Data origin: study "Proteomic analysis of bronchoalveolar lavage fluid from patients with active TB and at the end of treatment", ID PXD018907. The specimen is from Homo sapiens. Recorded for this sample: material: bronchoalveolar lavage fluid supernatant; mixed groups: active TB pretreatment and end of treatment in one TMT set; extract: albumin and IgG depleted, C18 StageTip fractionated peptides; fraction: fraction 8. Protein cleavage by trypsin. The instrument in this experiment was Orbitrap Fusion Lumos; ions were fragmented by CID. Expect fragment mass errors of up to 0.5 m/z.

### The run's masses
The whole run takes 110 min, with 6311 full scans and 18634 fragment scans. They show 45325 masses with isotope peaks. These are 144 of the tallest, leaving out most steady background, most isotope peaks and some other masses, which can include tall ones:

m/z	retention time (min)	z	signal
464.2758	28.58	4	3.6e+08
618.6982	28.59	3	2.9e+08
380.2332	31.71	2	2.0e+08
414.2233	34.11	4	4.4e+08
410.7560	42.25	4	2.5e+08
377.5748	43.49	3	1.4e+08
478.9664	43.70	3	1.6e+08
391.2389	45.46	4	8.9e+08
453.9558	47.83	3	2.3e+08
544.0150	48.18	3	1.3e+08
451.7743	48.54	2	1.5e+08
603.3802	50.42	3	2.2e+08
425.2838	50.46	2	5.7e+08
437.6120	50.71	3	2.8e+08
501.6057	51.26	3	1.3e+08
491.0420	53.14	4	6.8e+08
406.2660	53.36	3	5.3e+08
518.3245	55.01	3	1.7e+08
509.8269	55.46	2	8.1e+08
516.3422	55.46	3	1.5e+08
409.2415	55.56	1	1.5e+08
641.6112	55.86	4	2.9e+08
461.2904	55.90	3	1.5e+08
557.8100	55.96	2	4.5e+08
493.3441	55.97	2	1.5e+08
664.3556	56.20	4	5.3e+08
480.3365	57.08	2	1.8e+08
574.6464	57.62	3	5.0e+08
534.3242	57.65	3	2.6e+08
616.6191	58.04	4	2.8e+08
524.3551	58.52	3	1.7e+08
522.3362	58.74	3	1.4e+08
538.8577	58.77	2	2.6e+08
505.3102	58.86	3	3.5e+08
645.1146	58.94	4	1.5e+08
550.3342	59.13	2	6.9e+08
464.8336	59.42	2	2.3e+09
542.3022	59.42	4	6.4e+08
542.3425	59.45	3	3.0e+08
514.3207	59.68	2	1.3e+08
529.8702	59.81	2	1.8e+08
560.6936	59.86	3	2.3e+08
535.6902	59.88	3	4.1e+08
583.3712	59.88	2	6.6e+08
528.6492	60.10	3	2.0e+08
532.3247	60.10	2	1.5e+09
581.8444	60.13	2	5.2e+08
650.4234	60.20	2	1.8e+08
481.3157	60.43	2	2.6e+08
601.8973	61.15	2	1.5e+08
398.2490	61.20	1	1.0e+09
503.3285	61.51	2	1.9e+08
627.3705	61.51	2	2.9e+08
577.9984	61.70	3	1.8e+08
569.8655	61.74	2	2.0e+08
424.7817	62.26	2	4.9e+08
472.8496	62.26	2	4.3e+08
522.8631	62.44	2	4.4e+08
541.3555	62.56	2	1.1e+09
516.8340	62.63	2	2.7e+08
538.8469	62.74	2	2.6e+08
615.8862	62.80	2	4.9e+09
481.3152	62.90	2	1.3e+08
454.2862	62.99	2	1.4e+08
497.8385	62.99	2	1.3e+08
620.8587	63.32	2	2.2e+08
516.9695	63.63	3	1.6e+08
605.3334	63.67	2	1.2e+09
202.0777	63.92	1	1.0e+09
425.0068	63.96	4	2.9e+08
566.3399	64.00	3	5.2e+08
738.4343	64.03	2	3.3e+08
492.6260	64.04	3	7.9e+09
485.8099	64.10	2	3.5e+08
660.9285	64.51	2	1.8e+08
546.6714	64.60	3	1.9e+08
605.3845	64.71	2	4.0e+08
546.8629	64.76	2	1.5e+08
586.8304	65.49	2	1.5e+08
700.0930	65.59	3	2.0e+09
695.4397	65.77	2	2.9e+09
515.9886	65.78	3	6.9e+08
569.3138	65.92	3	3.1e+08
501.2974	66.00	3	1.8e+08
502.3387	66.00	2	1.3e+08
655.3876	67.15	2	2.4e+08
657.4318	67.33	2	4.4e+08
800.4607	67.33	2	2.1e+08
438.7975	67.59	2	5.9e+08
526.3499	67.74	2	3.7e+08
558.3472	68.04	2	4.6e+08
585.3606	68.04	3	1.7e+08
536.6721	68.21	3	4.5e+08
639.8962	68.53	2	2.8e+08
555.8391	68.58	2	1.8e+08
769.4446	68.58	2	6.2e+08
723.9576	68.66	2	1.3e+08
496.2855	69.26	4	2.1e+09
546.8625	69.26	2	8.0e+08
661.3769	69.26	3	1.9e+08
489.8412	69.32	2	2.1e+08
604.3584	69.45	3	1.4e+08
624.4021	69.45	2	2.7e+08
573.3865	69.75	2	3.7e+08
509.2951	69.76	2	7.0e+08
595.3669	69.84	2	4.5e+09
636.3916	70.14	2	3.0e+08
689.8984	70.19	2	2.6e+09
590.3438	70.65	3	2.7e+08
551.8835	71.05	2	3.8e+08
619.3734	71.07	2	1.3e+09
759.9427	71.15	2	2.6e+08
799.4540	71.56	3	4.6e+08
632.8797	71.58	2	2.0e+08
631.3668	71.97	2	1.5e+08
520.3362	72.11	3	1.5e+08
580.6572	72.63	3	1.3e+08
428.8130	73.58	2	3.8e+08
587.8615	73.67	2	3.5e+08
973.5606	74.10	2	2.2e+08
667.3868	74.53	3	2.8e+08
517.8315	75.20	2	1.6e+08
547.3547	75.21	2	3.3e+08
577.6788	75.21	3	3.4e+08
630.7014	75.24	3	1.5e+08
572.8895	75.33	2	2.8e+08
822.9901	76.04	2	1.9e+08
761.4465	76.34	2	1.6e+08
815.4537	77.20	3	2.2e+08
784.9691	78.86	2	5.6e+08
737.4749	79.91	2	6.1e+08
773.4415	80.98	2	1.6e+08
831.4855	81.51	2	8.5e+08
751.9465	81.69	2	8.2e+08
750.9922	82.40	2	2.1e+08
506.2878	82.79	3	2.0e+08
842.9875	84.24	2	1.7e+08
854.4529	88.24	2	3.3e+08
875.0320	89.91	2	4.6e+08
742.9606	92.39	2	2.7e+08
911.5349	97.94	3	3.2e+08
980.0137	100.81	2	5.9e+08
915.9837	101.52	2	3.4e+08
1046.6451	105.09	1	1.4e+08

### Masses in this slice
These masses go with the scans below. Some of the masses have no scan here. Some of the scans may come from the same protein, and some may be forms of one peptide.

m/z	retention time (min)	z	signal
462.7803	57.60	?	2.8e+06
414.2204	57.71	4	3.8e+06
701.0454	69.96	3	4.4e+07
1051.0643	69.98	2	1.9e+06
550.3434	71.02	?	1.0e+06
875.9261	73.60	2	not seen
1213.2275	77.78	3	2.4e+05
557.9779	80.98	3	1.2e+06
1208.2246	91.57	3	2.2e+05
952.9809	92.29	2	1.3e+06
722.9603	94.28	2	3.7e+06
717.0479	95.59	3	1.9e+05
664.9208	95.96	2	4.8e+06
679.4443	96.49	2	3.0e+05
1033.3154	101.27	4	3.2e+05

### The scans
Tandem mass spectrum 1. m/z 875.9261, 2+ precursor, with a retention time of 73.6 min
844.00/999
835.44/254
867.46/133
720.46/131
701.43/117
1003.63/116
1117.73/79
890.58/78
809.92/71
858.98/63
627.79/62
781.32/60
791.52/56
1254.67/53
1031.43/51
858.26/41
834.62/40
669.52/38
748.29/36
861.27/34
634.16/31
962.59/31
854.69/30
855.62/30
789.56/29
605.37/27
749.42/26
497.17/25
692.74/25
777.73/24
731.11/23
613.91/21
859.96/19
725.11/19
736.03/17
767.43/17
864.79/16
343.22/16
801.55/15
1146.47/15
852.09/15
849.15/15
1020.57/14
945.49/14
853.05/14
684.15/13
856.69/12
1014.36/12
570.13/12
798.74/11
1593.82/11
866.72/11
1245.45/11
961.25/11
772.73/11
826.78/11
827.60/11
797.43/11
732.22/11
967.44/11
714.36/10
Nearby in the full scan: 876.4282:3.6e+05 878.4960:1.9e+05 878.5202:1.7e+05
Proposed sequence: [+229.1629]-IYVDAVINHM[+15.9949]C[+57.0215]GN [0.99]
Source protein: Alpha-amylase 1A (AMY1A, P0DUB6) (or a close relative)
Peak annotations: b4 720.46, b10^2 701.43, b7 1003.63, b8 1117.73, b6 890.58, b12^2 809.92, b5 791.52, b9 1254.67, y9 1031.43, y6 748.29, y7 861.27, y5 634.16, b3 605.37, y4 497.17

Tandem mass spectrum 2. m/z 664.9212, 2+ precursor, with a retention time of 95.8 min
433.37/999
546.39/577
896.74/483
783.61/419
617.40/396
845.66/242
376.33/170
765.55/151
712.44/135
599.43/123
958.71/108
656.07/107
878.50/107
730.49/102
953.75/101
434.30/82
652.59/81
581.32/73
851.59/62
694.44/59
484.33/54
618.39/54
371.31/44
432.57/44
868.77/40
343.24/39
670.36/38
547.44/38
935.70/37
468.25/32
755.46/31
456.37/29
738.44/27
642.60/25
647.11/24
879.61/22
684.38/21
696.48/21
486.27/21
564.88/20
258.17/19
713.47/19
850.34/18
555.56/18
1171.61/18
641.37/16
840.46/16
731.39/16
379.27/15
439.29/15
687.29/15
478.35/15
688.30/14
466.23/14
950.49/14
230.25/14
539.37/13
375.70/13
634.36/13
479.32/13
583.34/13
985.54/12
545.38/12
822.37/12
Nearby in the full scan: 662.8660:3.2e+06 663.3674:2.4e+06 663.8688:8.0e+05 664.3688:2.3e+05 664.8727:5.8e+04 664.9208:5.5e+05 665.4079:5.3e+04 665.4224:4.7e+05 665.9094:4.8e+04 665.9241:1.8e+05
Proposed sequence: LSGLLDLALGK[+229.1629] [0.99]
Source protein: Alpha-amylase 1A (AMY1A, P0DUB6)
Peak annotations: y2 433.37, y3 546.39, b9 896.74, b8 783.61, y4 617.40, y6 845.66, y1 376.33, b8-H2O 765.55, b7 712.44, b6 or y4-H2O 599.43, y7 958.71, prec-H2O^2 656.07, b9-H2O 878.50, y5 730.49, b10 953.75, y2 M+1 434.30, b6-H2O 581.32, b7-H2O 694.44, b5 484.33, y4 M+1 618.39, b4 371.31, a9 868.77, a4 343.24, y3 M+1 547.44, b10-H2O 935.70, a8 755.46, a5 456.37, b9-H2O M+1 879.61, y9^2 564.88, y5 M+1 731.39

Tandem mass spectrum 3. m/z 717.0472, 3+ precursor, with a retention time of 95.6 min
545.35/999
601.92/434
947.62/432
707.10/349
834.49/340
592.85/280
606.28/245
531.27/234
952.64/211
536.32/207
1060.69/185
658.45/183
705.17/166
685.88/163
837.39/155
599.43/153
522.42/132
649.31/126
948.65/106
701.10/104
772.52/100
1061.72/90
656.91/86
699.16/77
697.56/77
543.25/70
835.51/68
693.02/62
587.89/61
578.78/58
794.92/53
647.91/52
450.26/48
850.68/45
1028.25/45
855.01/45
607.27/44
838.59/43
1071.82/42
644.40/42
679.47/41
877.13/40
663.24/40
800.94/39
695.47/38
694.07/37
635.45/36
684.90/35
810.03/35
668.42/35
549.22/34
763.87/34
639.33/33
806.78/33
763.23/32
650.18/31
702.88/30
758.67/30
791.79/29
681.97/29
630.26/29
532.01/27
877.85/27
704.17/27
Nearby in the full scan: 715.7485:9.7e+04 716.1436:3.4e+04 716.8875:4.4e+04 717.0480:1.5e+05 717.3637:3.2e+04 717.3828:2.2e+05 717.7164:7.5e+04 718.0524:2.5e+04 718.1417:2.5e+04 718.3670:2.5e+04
Proposed sequence: [+229.1629]-IAEYMN[+0.9840]HLIDIGVAGFR [0.98]
Source protein: Alpha-amylase 1A (AMY1A, P0DUB6) (or a close relative)
Peak annotations: b7^2 545.35, b8^2 601.92, y9 947.62, b10-H2O^2 707.10, y8 834.49, b8-H2O^2 592.85, y6 606.28, y5-H2O or y10^2 531.27, b6 952.64, y10 1060.69, b9^2 658.45, b5 837.39, y11^2 599.43, b9-H2O^2 649.31, y9 M+1 948.65, b11^2 772.52, y10 M+1 1061.72, y12^2 656.91, b3 543.25, y8 M+1 835.51, y4 450.26, y6 M+1 607.27, y5 549.22

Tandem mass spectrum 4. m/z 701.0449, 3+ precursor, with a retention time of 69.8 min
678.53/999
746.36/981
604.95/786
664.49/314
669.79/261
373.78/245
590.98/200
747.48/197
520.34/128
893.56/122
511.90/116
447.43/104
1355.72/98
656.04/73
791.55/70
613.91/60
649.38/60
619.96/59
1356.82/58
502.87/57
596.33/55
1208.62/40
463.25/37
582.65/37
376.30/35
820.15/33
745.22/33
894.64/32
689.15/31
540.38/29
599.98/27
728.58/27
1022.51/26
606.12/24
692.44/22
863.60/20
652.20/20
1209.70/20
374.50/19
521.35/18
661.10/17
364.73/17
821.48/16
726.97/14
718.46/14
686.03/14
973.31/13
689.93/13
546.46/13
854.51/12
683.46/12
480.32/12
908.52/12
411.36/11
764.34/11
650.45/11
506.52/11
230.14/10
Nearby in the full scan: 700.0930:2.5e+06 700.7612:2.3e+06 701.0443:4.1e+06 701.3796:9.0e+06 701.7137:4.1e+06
Proposed sequence: [+229.1629]-LHNLNSNWFPEGSK[+229.1629] [0.99]
Source protein: Alpha-amylase 1A (AMY1A, P0DUB6)
Peak annotations: b9^2 678.53, y5 746.36, b8^2 604.95, b9-H2O^2 or b9-NH3^2 669.79, y5^2 373.78, y5 M+1 747.48, y3 520.34, y6 893.56, b7^2 511.90, y6^2 447.43, b9 1355.72, b11^2 791.55, y4 649.38, b9 M+1 1356.82, b7-H2O^2 502.87, b8 1208.62, y2 463.25, y1 376.30, b12^2 820.15, y6 M+1 894.64, y7^2 540.38, b7 1022.51, b8 M+1 1209.70, y3 M+1 521.35, b5 821.48, b2 480.32, b6 908.52, y4 M+1 650.45

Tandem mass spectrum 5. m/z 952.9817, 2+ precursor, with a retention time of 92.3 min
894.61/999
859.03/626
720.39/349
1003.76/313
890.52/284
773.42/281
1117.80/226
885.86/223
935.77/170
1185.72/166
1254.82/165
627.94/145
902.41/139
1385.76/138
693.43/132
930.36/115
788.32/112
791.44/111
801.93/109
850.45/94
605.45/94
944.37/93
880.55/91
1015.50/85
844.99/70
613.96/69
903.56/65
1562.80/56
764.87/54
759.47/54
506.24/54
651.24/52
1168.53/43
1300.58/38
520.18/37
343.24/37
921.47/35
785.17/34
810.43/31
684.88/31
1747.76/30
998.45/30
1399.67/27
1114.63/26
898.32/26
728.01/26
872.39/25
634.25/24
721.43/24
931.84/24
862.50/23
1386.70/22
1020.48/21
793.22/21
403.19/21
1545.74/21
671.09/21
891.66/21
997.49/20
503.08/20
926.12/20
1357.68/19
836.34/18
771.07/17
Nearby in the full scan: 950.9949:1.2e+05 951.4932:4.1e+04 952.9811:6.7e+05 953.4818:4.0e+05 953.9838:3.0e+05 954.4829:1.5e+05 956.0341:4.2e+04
Relative to scan 1, the neutral mass is about 154.11 Da heavier. Recurring here: that scan's b3, b4, b5, b6, b7, b8 and b9. Moved by the same mass: that scan's y4 to 651.24 (y6 here), y5 to 788.32 (y7 here), y6 to 902.41 (y8 here), y7 to 1015.50 (y9 here), y9 to 1185.72 (y11 here).
Proposed sequence: [+229.1629]-IYVDAVINHMC[+57.0215]GNAV [0.99]
Source protein: Alpha-amylase 1A (AMY1A, P0DUB6) (or a close relative)
Peak annotations: b14^2 894.61, b13^2 859.03, b4 720.39, b7 1003.76, b6 890.52, b8 1117.80, y11 1185.72, b9 1254.82, b9^2 627.94, y8 902.41, b10 1385.76, b10^2 693.43, y7 788.32, b5 791.44, b12^2 801.93, b3 605.45, prec-H2O^2 944.37, y9 1015.50, y8 M+1 903.56, y14 1562.80, b2 506.24, y6 651.24, y11-NH3 1168.53, y12 1300.58, y5 520.18, y9-NH3 998.45, y13 1399.67, y10 1114.63, b6-H2O 872.39, y6-NH3 634.25, b4 M+1 721.43, a6 862.50, b10 M+1 1386.70, b6 M+1 891.66, y9-H2O 997.49

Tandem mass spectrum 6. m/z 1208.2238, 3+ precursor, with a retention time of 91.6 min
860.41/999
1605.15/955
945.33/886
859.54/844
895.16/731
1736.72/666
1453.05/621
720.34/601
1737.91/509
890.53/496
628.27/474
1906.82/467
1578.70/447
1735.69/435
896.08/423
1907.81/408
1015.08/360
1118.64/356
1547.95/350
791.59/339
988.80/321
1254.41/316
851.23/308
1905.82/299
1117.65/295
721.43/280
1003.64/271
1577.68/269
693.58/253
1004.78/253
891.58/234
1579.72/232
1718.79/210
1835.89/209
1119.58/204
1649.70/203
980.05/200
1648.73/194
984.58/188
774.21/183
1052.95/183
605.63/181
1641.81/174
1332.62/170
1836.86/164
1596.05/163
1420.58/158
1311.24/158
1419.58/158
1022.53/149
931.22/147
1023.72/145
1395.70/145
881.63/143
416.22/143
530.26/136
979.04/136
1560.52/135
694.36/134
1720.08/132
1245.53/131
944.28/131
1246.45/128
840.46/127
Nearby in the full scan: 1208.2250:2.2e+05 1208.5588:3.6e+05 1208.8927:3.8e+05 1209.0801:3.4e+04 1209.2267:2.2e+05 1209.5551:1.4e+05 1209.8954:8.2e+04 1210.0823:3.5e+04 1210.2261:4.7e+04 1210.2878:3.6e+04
Relative to scan 5, the neutral mass is about 1717.70 Da heavier. Shared peaks include scan 5's b4, b5, b6, b7 and b9^2.
Proposed sequence: [+229.1629]-IYVDAVIN[+0.9840]HMC[+57.0215]GNAVSAGTSSTC[+57.0215]GSYFNPGSR [0.55]; [+229.1629]-IYVDAVINHMC[+57.0215]GN[+0.9840]AVSAGTSSTC[+57.0215]GSYFNPGSR [0.40]
The fragments leave the site open.
Source protein: Alpha-amylase 1A (AMY1A, P0DUB6) (or a close relative)
Peak annotations, assuming the first: b13^2 859.54, b14^2 895.16, b4 720.34, b6 890.53, b9^2 628.27, y17 1735.69, b8 1118.64, b5 791.59, y19 1905.82, b4 M+1 721.43, b7 1003.64, y15 1577.68, b6 M+1 891.58, b8 M+1 1119.58, y16 M+1 1649.70, y16 1648.73, y9 984.58, b11^2 774.21, y12 1332.62, y13 M+1 1420.58, b23-H2O^2 1311.24, y13 1419.58, y4 416.22, y5 530.26, b16-H2O^2 979.04, y11 1245.53, y11 M+1 1246.45, y7 840.46

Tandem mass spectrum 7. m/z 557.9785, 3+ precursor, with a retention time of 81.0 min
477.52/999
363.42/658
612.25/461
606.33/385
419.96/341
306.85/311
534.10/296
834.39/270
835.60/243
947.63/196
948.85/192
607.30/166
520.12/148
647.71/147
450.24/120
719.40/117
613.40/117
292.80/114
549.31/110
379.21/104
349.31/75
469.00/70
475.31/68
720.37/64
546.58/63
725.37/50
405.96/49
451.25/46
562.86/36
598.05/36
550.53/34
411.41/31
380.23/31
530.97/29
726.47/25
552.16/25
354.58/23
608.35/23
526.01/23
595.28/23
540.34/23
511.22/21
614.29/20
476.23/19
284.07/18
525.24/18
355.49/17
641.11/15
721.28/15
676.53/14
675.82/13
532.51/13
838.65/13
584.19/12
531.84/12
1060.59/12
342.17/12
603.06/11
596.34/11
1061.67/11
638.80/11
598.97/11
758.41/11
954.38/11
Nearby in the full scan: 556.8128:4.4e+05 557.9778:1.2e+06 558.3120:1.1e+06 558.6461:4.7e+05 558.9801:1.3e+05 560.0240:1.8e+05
Compared with scan 3, this peptide measures about 477.21 Da lighter. Recurring here: that scan's y4, y5, y6, y8, y9 and y10. Shifted by that mass, divided by the ion's charge: that scan's b6 to 475.31 (b2 here), b7^2 to 306.85 (b3^2 here), b8^2 to 363.42 (b4^2 here), b9^2 to 419.96 (b5^2 here), b11^2 to 534.10 (b7^2 here).
Proposed sequence: [+229.1629]-MNHLIDIGVAGFR [0.99]
Source protein: Alpha-amylase 1A (AMY1A, P0DUB6) (or a close relative)
Peak annotations: b6^2 477.52, b4^2 363.42, b3 or b9^2 612.25, y6 606.33, b5^2 419.96, b3^2 306.85, b7^2 534.10, y8 834.39, y9 947.63, y6 M+1 607.30, y4 450.24, y7 719.40, y5 549.31, y3 379.21, b2 475.31, y7 M+1 720.37, b4 725.37, y4 M+1 451.25, y3 M+1 380.23, y10^2 530.97, b4 M+1 726.47, b3-NH3 595.28, b2 M+1 476.23, y10 1060.59, b3-NH3 M+1 596.34

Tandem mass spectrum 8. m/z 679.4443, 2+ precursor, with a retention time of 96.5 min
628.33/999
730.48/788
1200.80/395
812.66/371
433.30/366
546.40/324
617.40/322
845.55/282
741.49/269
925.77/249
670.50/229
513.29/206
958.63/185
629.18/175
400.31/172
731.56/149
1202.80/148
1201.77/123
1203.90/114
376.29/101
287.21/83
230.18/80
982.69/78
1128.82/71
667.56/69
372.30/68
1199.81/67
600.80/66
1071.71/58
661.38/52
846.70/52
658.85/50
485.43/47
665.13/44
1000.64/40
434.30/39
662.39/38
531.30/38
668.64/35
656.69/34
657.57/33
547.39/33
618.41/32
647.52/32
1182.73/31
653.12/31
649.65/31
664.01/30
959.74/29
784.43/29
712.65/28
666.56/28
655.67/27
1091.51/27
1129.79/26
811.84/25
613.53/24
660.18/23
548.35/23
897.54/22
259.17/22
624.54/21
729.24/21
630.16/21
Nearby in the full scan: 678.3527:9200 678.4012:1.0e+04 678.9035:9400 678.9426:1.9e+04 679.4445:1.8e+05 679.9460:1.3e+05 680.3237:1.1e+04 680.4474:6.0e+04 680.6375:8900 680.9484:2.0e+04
Against scan 2, the neutral mass is about 29.05 Da heavier. Shared peaks include that scan's y1, y2, y3, y4, y5, y6 and y7. Shifted by that mass: that scan's b4 to 400.31 (b2 here), b5 to 513.29 (b3 here), b7 to 741.49 (b5 here), b8 to 812.66 (b6 here), b9 to 925.77 (b7 here).
Proposed sequence: [+229.1629]-GLLDLALGK[+229.1629] [0.99]
Source protein: Alpha-amylase 1A (AMY1A, P0DUB6)
Peak annotations: b4 628.33, y5 730.48, b6 812.66, y2 433.30, y3 546.40, y4 617.40, y6 845.55, b5 741.49, b7 925.77, prec-H2O^2 670.50, b3 513.29, y7 958.63, b4 M+1 629.18, b2 400.31, y5 M+1 731.56, y1 376.29, b1 287.21, b8 982.69, a2 372.30, y8 1071.71, y6 M+1 846.70, a3 485.43, y2 M+1 434.30, y3 M+1 547.39, y4 M+1 618.41, y7 M+1 959.74, a1 259.17

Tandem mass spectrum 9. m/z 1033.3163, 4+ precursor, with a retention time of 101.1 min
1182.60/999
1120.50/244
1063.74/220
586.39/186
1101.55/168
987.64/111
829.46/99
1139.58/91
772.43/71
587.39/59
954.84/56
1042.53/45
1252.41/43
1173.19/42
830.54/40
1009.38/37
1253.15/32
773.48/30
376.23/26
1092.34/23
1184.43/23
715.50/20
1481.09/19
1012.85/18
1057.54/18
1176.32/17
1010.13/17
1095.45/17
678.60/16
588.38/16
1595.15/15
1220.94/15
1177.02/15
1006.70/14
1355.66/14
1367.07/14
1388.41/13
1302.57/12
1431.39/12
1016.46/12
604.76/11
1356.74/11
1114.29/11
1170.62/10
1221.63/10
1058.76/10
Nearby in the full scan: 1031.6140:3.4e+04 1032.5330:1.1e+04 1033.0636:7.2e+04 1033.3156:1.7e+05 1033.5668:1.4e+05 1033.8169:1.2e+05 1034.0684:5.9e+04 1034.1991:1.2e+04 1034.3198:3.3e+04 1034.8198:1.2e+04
Proposed sequence: [+229.1629]-LHNLNSNWFPEGSK[+229.1629]PFIYQEVIDLGGEPIK[+229.1629] as its M+1 isotope [0.60]; [+229.1629]-LHN[+0.9840]LNSNWFPEGSK[+229.1629]PFIYQEVIDLGGEPIK[+229.1629] [0.10]; [+229.1629]-LHNLN[+0.9840]SNWFPEGSK[+229.1629]PFIYQEVIDLGGEPIK[+229.1629] [0.10]; [+229.1629]-LHNLNSN[+0.9840]WFPEGSK[+229.1629]PFIYQEVIDLGGEPIK[+229.1629] [0.05]
The extra dalton could be deamidation or an isotope peak.
Source protein: Alpha-amylase 1A (AMY1A, P0DUB6)
Peak annotations, assuming the first: y3 586.39, b21^3 987.64, y6 829.46, y5 772.43, y3 M+1 587.39, b14^2 1042.53, y6 M+1 830.54, y5 M+1 773.48, y1 376.23, y4 715.50, b9 1355.66, b9 M+1 1356.74

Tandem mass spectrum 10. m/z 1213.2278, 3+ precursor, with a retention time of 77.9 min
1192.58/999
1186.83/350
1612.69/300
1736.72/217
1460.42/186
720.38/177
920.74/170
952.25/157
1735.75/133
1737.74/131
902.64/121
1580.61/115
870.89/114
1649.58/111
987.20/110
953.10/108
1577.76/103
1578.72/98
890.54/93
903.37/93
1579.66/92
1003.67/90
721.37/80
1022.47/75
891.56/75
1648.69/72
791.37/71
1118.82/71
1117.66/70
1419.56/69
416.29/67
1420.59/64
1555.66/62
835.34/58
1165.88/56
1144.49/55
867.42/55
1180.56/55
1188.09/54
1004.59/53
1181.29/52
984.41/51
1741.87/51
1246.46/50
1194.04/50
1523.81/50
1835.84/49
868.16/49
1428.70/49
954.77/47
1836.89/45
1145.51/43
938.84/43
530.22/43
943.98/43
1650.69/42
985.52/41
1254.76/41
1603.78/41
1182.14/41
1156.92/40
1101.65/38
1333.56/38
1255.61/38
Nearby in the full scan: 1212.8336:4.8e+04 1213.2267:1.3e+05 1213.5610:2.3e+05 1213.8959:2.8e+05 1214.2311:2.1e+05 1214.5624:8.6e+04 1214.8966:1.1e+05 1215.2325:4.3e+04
Against scan 1, this peptide measures about 1886.82 Da heavier. Recurring here: scan 1's b4, b5, b6, b7, b8 and b9.
Proposed sequence: [+229.1629]-IYVDAVINHM[+15.9949]C[+57.0215]GNAVSAGTSSTC[+57.0215]GSYFNPGSR [0.99]
Source protein: Alpha-amylase 1A (AMY1A, P0DUB6) (or a close relative)
Peak annotations: y23^2 1192.58, b4 720.38, b15^2 952.25, y17 1735.75, b14^2 902.64, y15 1577.76, y15 M+1 1578.72, b6 890.54, b7 1003.67, b4 M+1 721.37, y16 1648.69, b5 791.37, b8 1117.66, y13 1419.56, y4 416.29, y13 M+1 1420.59, y10 1144.49, b21-H2O^2 1188.09, b7 M+1 1004.59, y9 984.41, y10 M+1 1145.51, y5 530.22, b9 1254.76, b9 M+1 1255.61

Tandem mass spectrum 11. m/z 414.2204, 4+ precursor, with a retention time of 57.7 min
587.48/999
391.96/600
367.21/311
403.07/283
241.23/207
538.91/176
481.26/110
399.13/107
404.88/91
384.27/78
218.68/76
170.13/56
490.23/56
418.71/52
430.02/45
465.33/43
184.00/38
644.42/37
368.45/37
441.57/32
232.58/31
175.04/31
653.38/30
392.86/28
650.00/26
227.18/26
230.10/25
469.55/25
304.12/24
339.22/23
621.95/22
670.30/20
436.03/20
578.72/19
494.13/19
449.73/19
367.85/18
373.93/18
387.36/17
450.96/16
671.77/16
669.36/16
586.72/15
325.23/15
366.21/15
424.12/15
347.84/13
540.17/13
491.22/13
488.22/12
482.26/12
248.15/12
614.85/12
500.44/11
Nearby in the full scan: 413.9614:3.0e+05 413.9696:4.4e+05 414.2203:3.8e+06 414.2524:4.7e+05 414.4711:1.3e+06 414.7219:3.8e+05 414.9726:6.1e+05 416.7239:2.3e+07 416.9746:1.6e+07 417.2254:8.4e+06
Proposed sequence: [+229.1629]-HNPFRPWWER [0.99]
Source protein: Alpha-amylase 1A (AMY1A, P0DUB6) (or a close relative)
Peak annotations: y8^2 587.48, y8^3 391.96, b1 367.21, b2^2 241.23, y7^2 538.91, b2 481.26, y3 490.23, y6^2 465.33, y9^2 644.42, y1 175.04, y2 304.12, y3 M+1 491.22, b2 M+1 482.26

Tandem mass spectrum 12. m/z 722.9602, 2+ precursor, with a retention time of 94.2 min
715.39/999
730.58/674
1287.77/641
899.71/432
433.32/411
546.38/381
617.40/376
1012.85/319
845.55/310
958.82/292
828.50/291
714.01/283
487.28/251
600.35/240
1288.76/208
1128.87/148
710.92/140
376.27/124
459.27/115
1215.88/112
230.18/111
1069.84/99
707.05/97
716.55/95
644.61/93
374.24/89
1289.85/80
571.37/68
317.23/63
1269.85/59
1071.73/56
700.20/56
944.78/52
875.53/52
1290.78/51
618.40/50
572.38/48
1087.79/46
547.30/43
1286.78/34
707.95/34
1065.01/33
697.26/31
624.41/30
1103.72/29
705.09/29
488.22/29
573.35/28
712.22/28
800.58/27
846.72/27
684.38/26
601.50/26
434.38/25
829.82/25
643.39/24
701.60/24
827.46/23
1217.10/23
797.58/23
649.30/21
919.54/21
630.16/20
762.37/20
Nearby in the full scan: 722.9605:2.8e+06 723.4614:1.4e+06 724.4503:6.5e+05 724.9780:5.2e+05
Against scan 8, the neutral mass is about 87.03 Da heavier. The peaks in common include that scan's y1, y2, y3, y4, y5, y6, y7 and y8. Moved by the same mass: that scan's b1 to 374.24 (b2 here), b2 to 487.28 (b3 here), b3 to 600.35 (b4 here), b4 to 715.39 (b5 here), b5 to 828.50 (b6 here).
Proposed sequence: [+229.1629]-SGLLDLALGK[+229.1629] [0.99]
Source protein: Alpha-amylase 1A (AMY1A, P0DUB6)
Peak annotations: b5 715.39, y5 730.58, b7 899.71, y2 433.32, y3 546.38, y4 617.40, y6 845.55, y7 958.82, b6 828.50, prec-H2O^2 714.01, b3 487.28, b4 600.35, y9 1128.87, y1 376.27, a3 459.27, b9 1069.84, b5 M+1 716.55, b2 374.24, b1 317.23, y8 1071.73, y4 M+1 618.40, y3 M+1 547.30, b3 M+1 488.22, a6 800.58, y6 M+1 846.72, b4 M+1 601.50, y2 M+1 434.38, y6-H2O 827.46

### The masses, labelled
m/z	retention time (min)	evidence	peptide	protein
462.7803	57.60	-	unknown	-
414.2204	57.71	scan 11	[+229.1629]-HNPFRPWWER	AMY1A (or a close relative)
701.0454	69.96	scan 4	[+229.1629]-LHNLNSNWFPEGSK[+229.1629]	AMY1A
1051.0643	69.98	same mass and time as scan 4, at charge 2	[+229.1629]-LHNLNSNWFPEGSK[+229.1629]	AMY1A
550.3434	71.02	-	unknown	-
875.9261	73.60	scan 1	[+229.1629]-IYVDAVINHM[+15.9949]C[+57.0215]GN	AMY1A (or a close relative)
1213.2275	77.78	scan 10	[+229.1629]-IYVDAVINHM[+15.9949]C[+57.0215]GNAVSAGTSSTC[+57.0215]GSYFNPGSR	AMY1A (or a close relative)
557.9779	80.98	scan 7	[+229.1629]-MNHLIDIGVAGFR	AMY1A (or a close relative)
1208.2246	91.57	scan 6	[+229.1629]-IYVDAVIN[+0.9840]HMC[+57.0215]GNAVSAGTSSTC[+57.0215]GSYFNPGSR (site uncertain)	AMY1A (or a close relative)
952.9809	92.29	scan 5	[+229.1629]-IYVDAVINHMC[+57.0215]GNAV	AMY1A (or a close relative)
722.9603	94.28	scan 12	[+229.1629]-SGLLDLALGK[+229.1629]	AMY1A
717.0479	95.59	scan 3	[+229.1629]-IAEYMN[+0.9840]HLIDIGVAGFR	AMY1A (or a close relative)
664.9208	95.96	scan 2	LSGLLDLALGK[+229.1629]	AMY1A
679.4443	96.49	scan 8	[+229.1629]-GLLDLALGK[+229.1629]	AMY1A
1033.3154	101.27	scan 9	[+229.1629]-LHNLNSNWFPEGSK[+229.1629]PFIYQEVIDLGGEPIK[+229.1629] as its M+1 isotope (uncertain)	AMY1A

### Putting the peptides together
- Scans 1, 2, 3, 4, 5, 6, 7, 8, 9, 10, 11 and 12: 11 peptides of Alpha-amylase 1A (AMY1A, P0DUB6). These scans cover residues 67-76, 108-139, 177-187, 194-210 and 229-258 of its 511 residues. 6 of the peptides could also come from a close relative.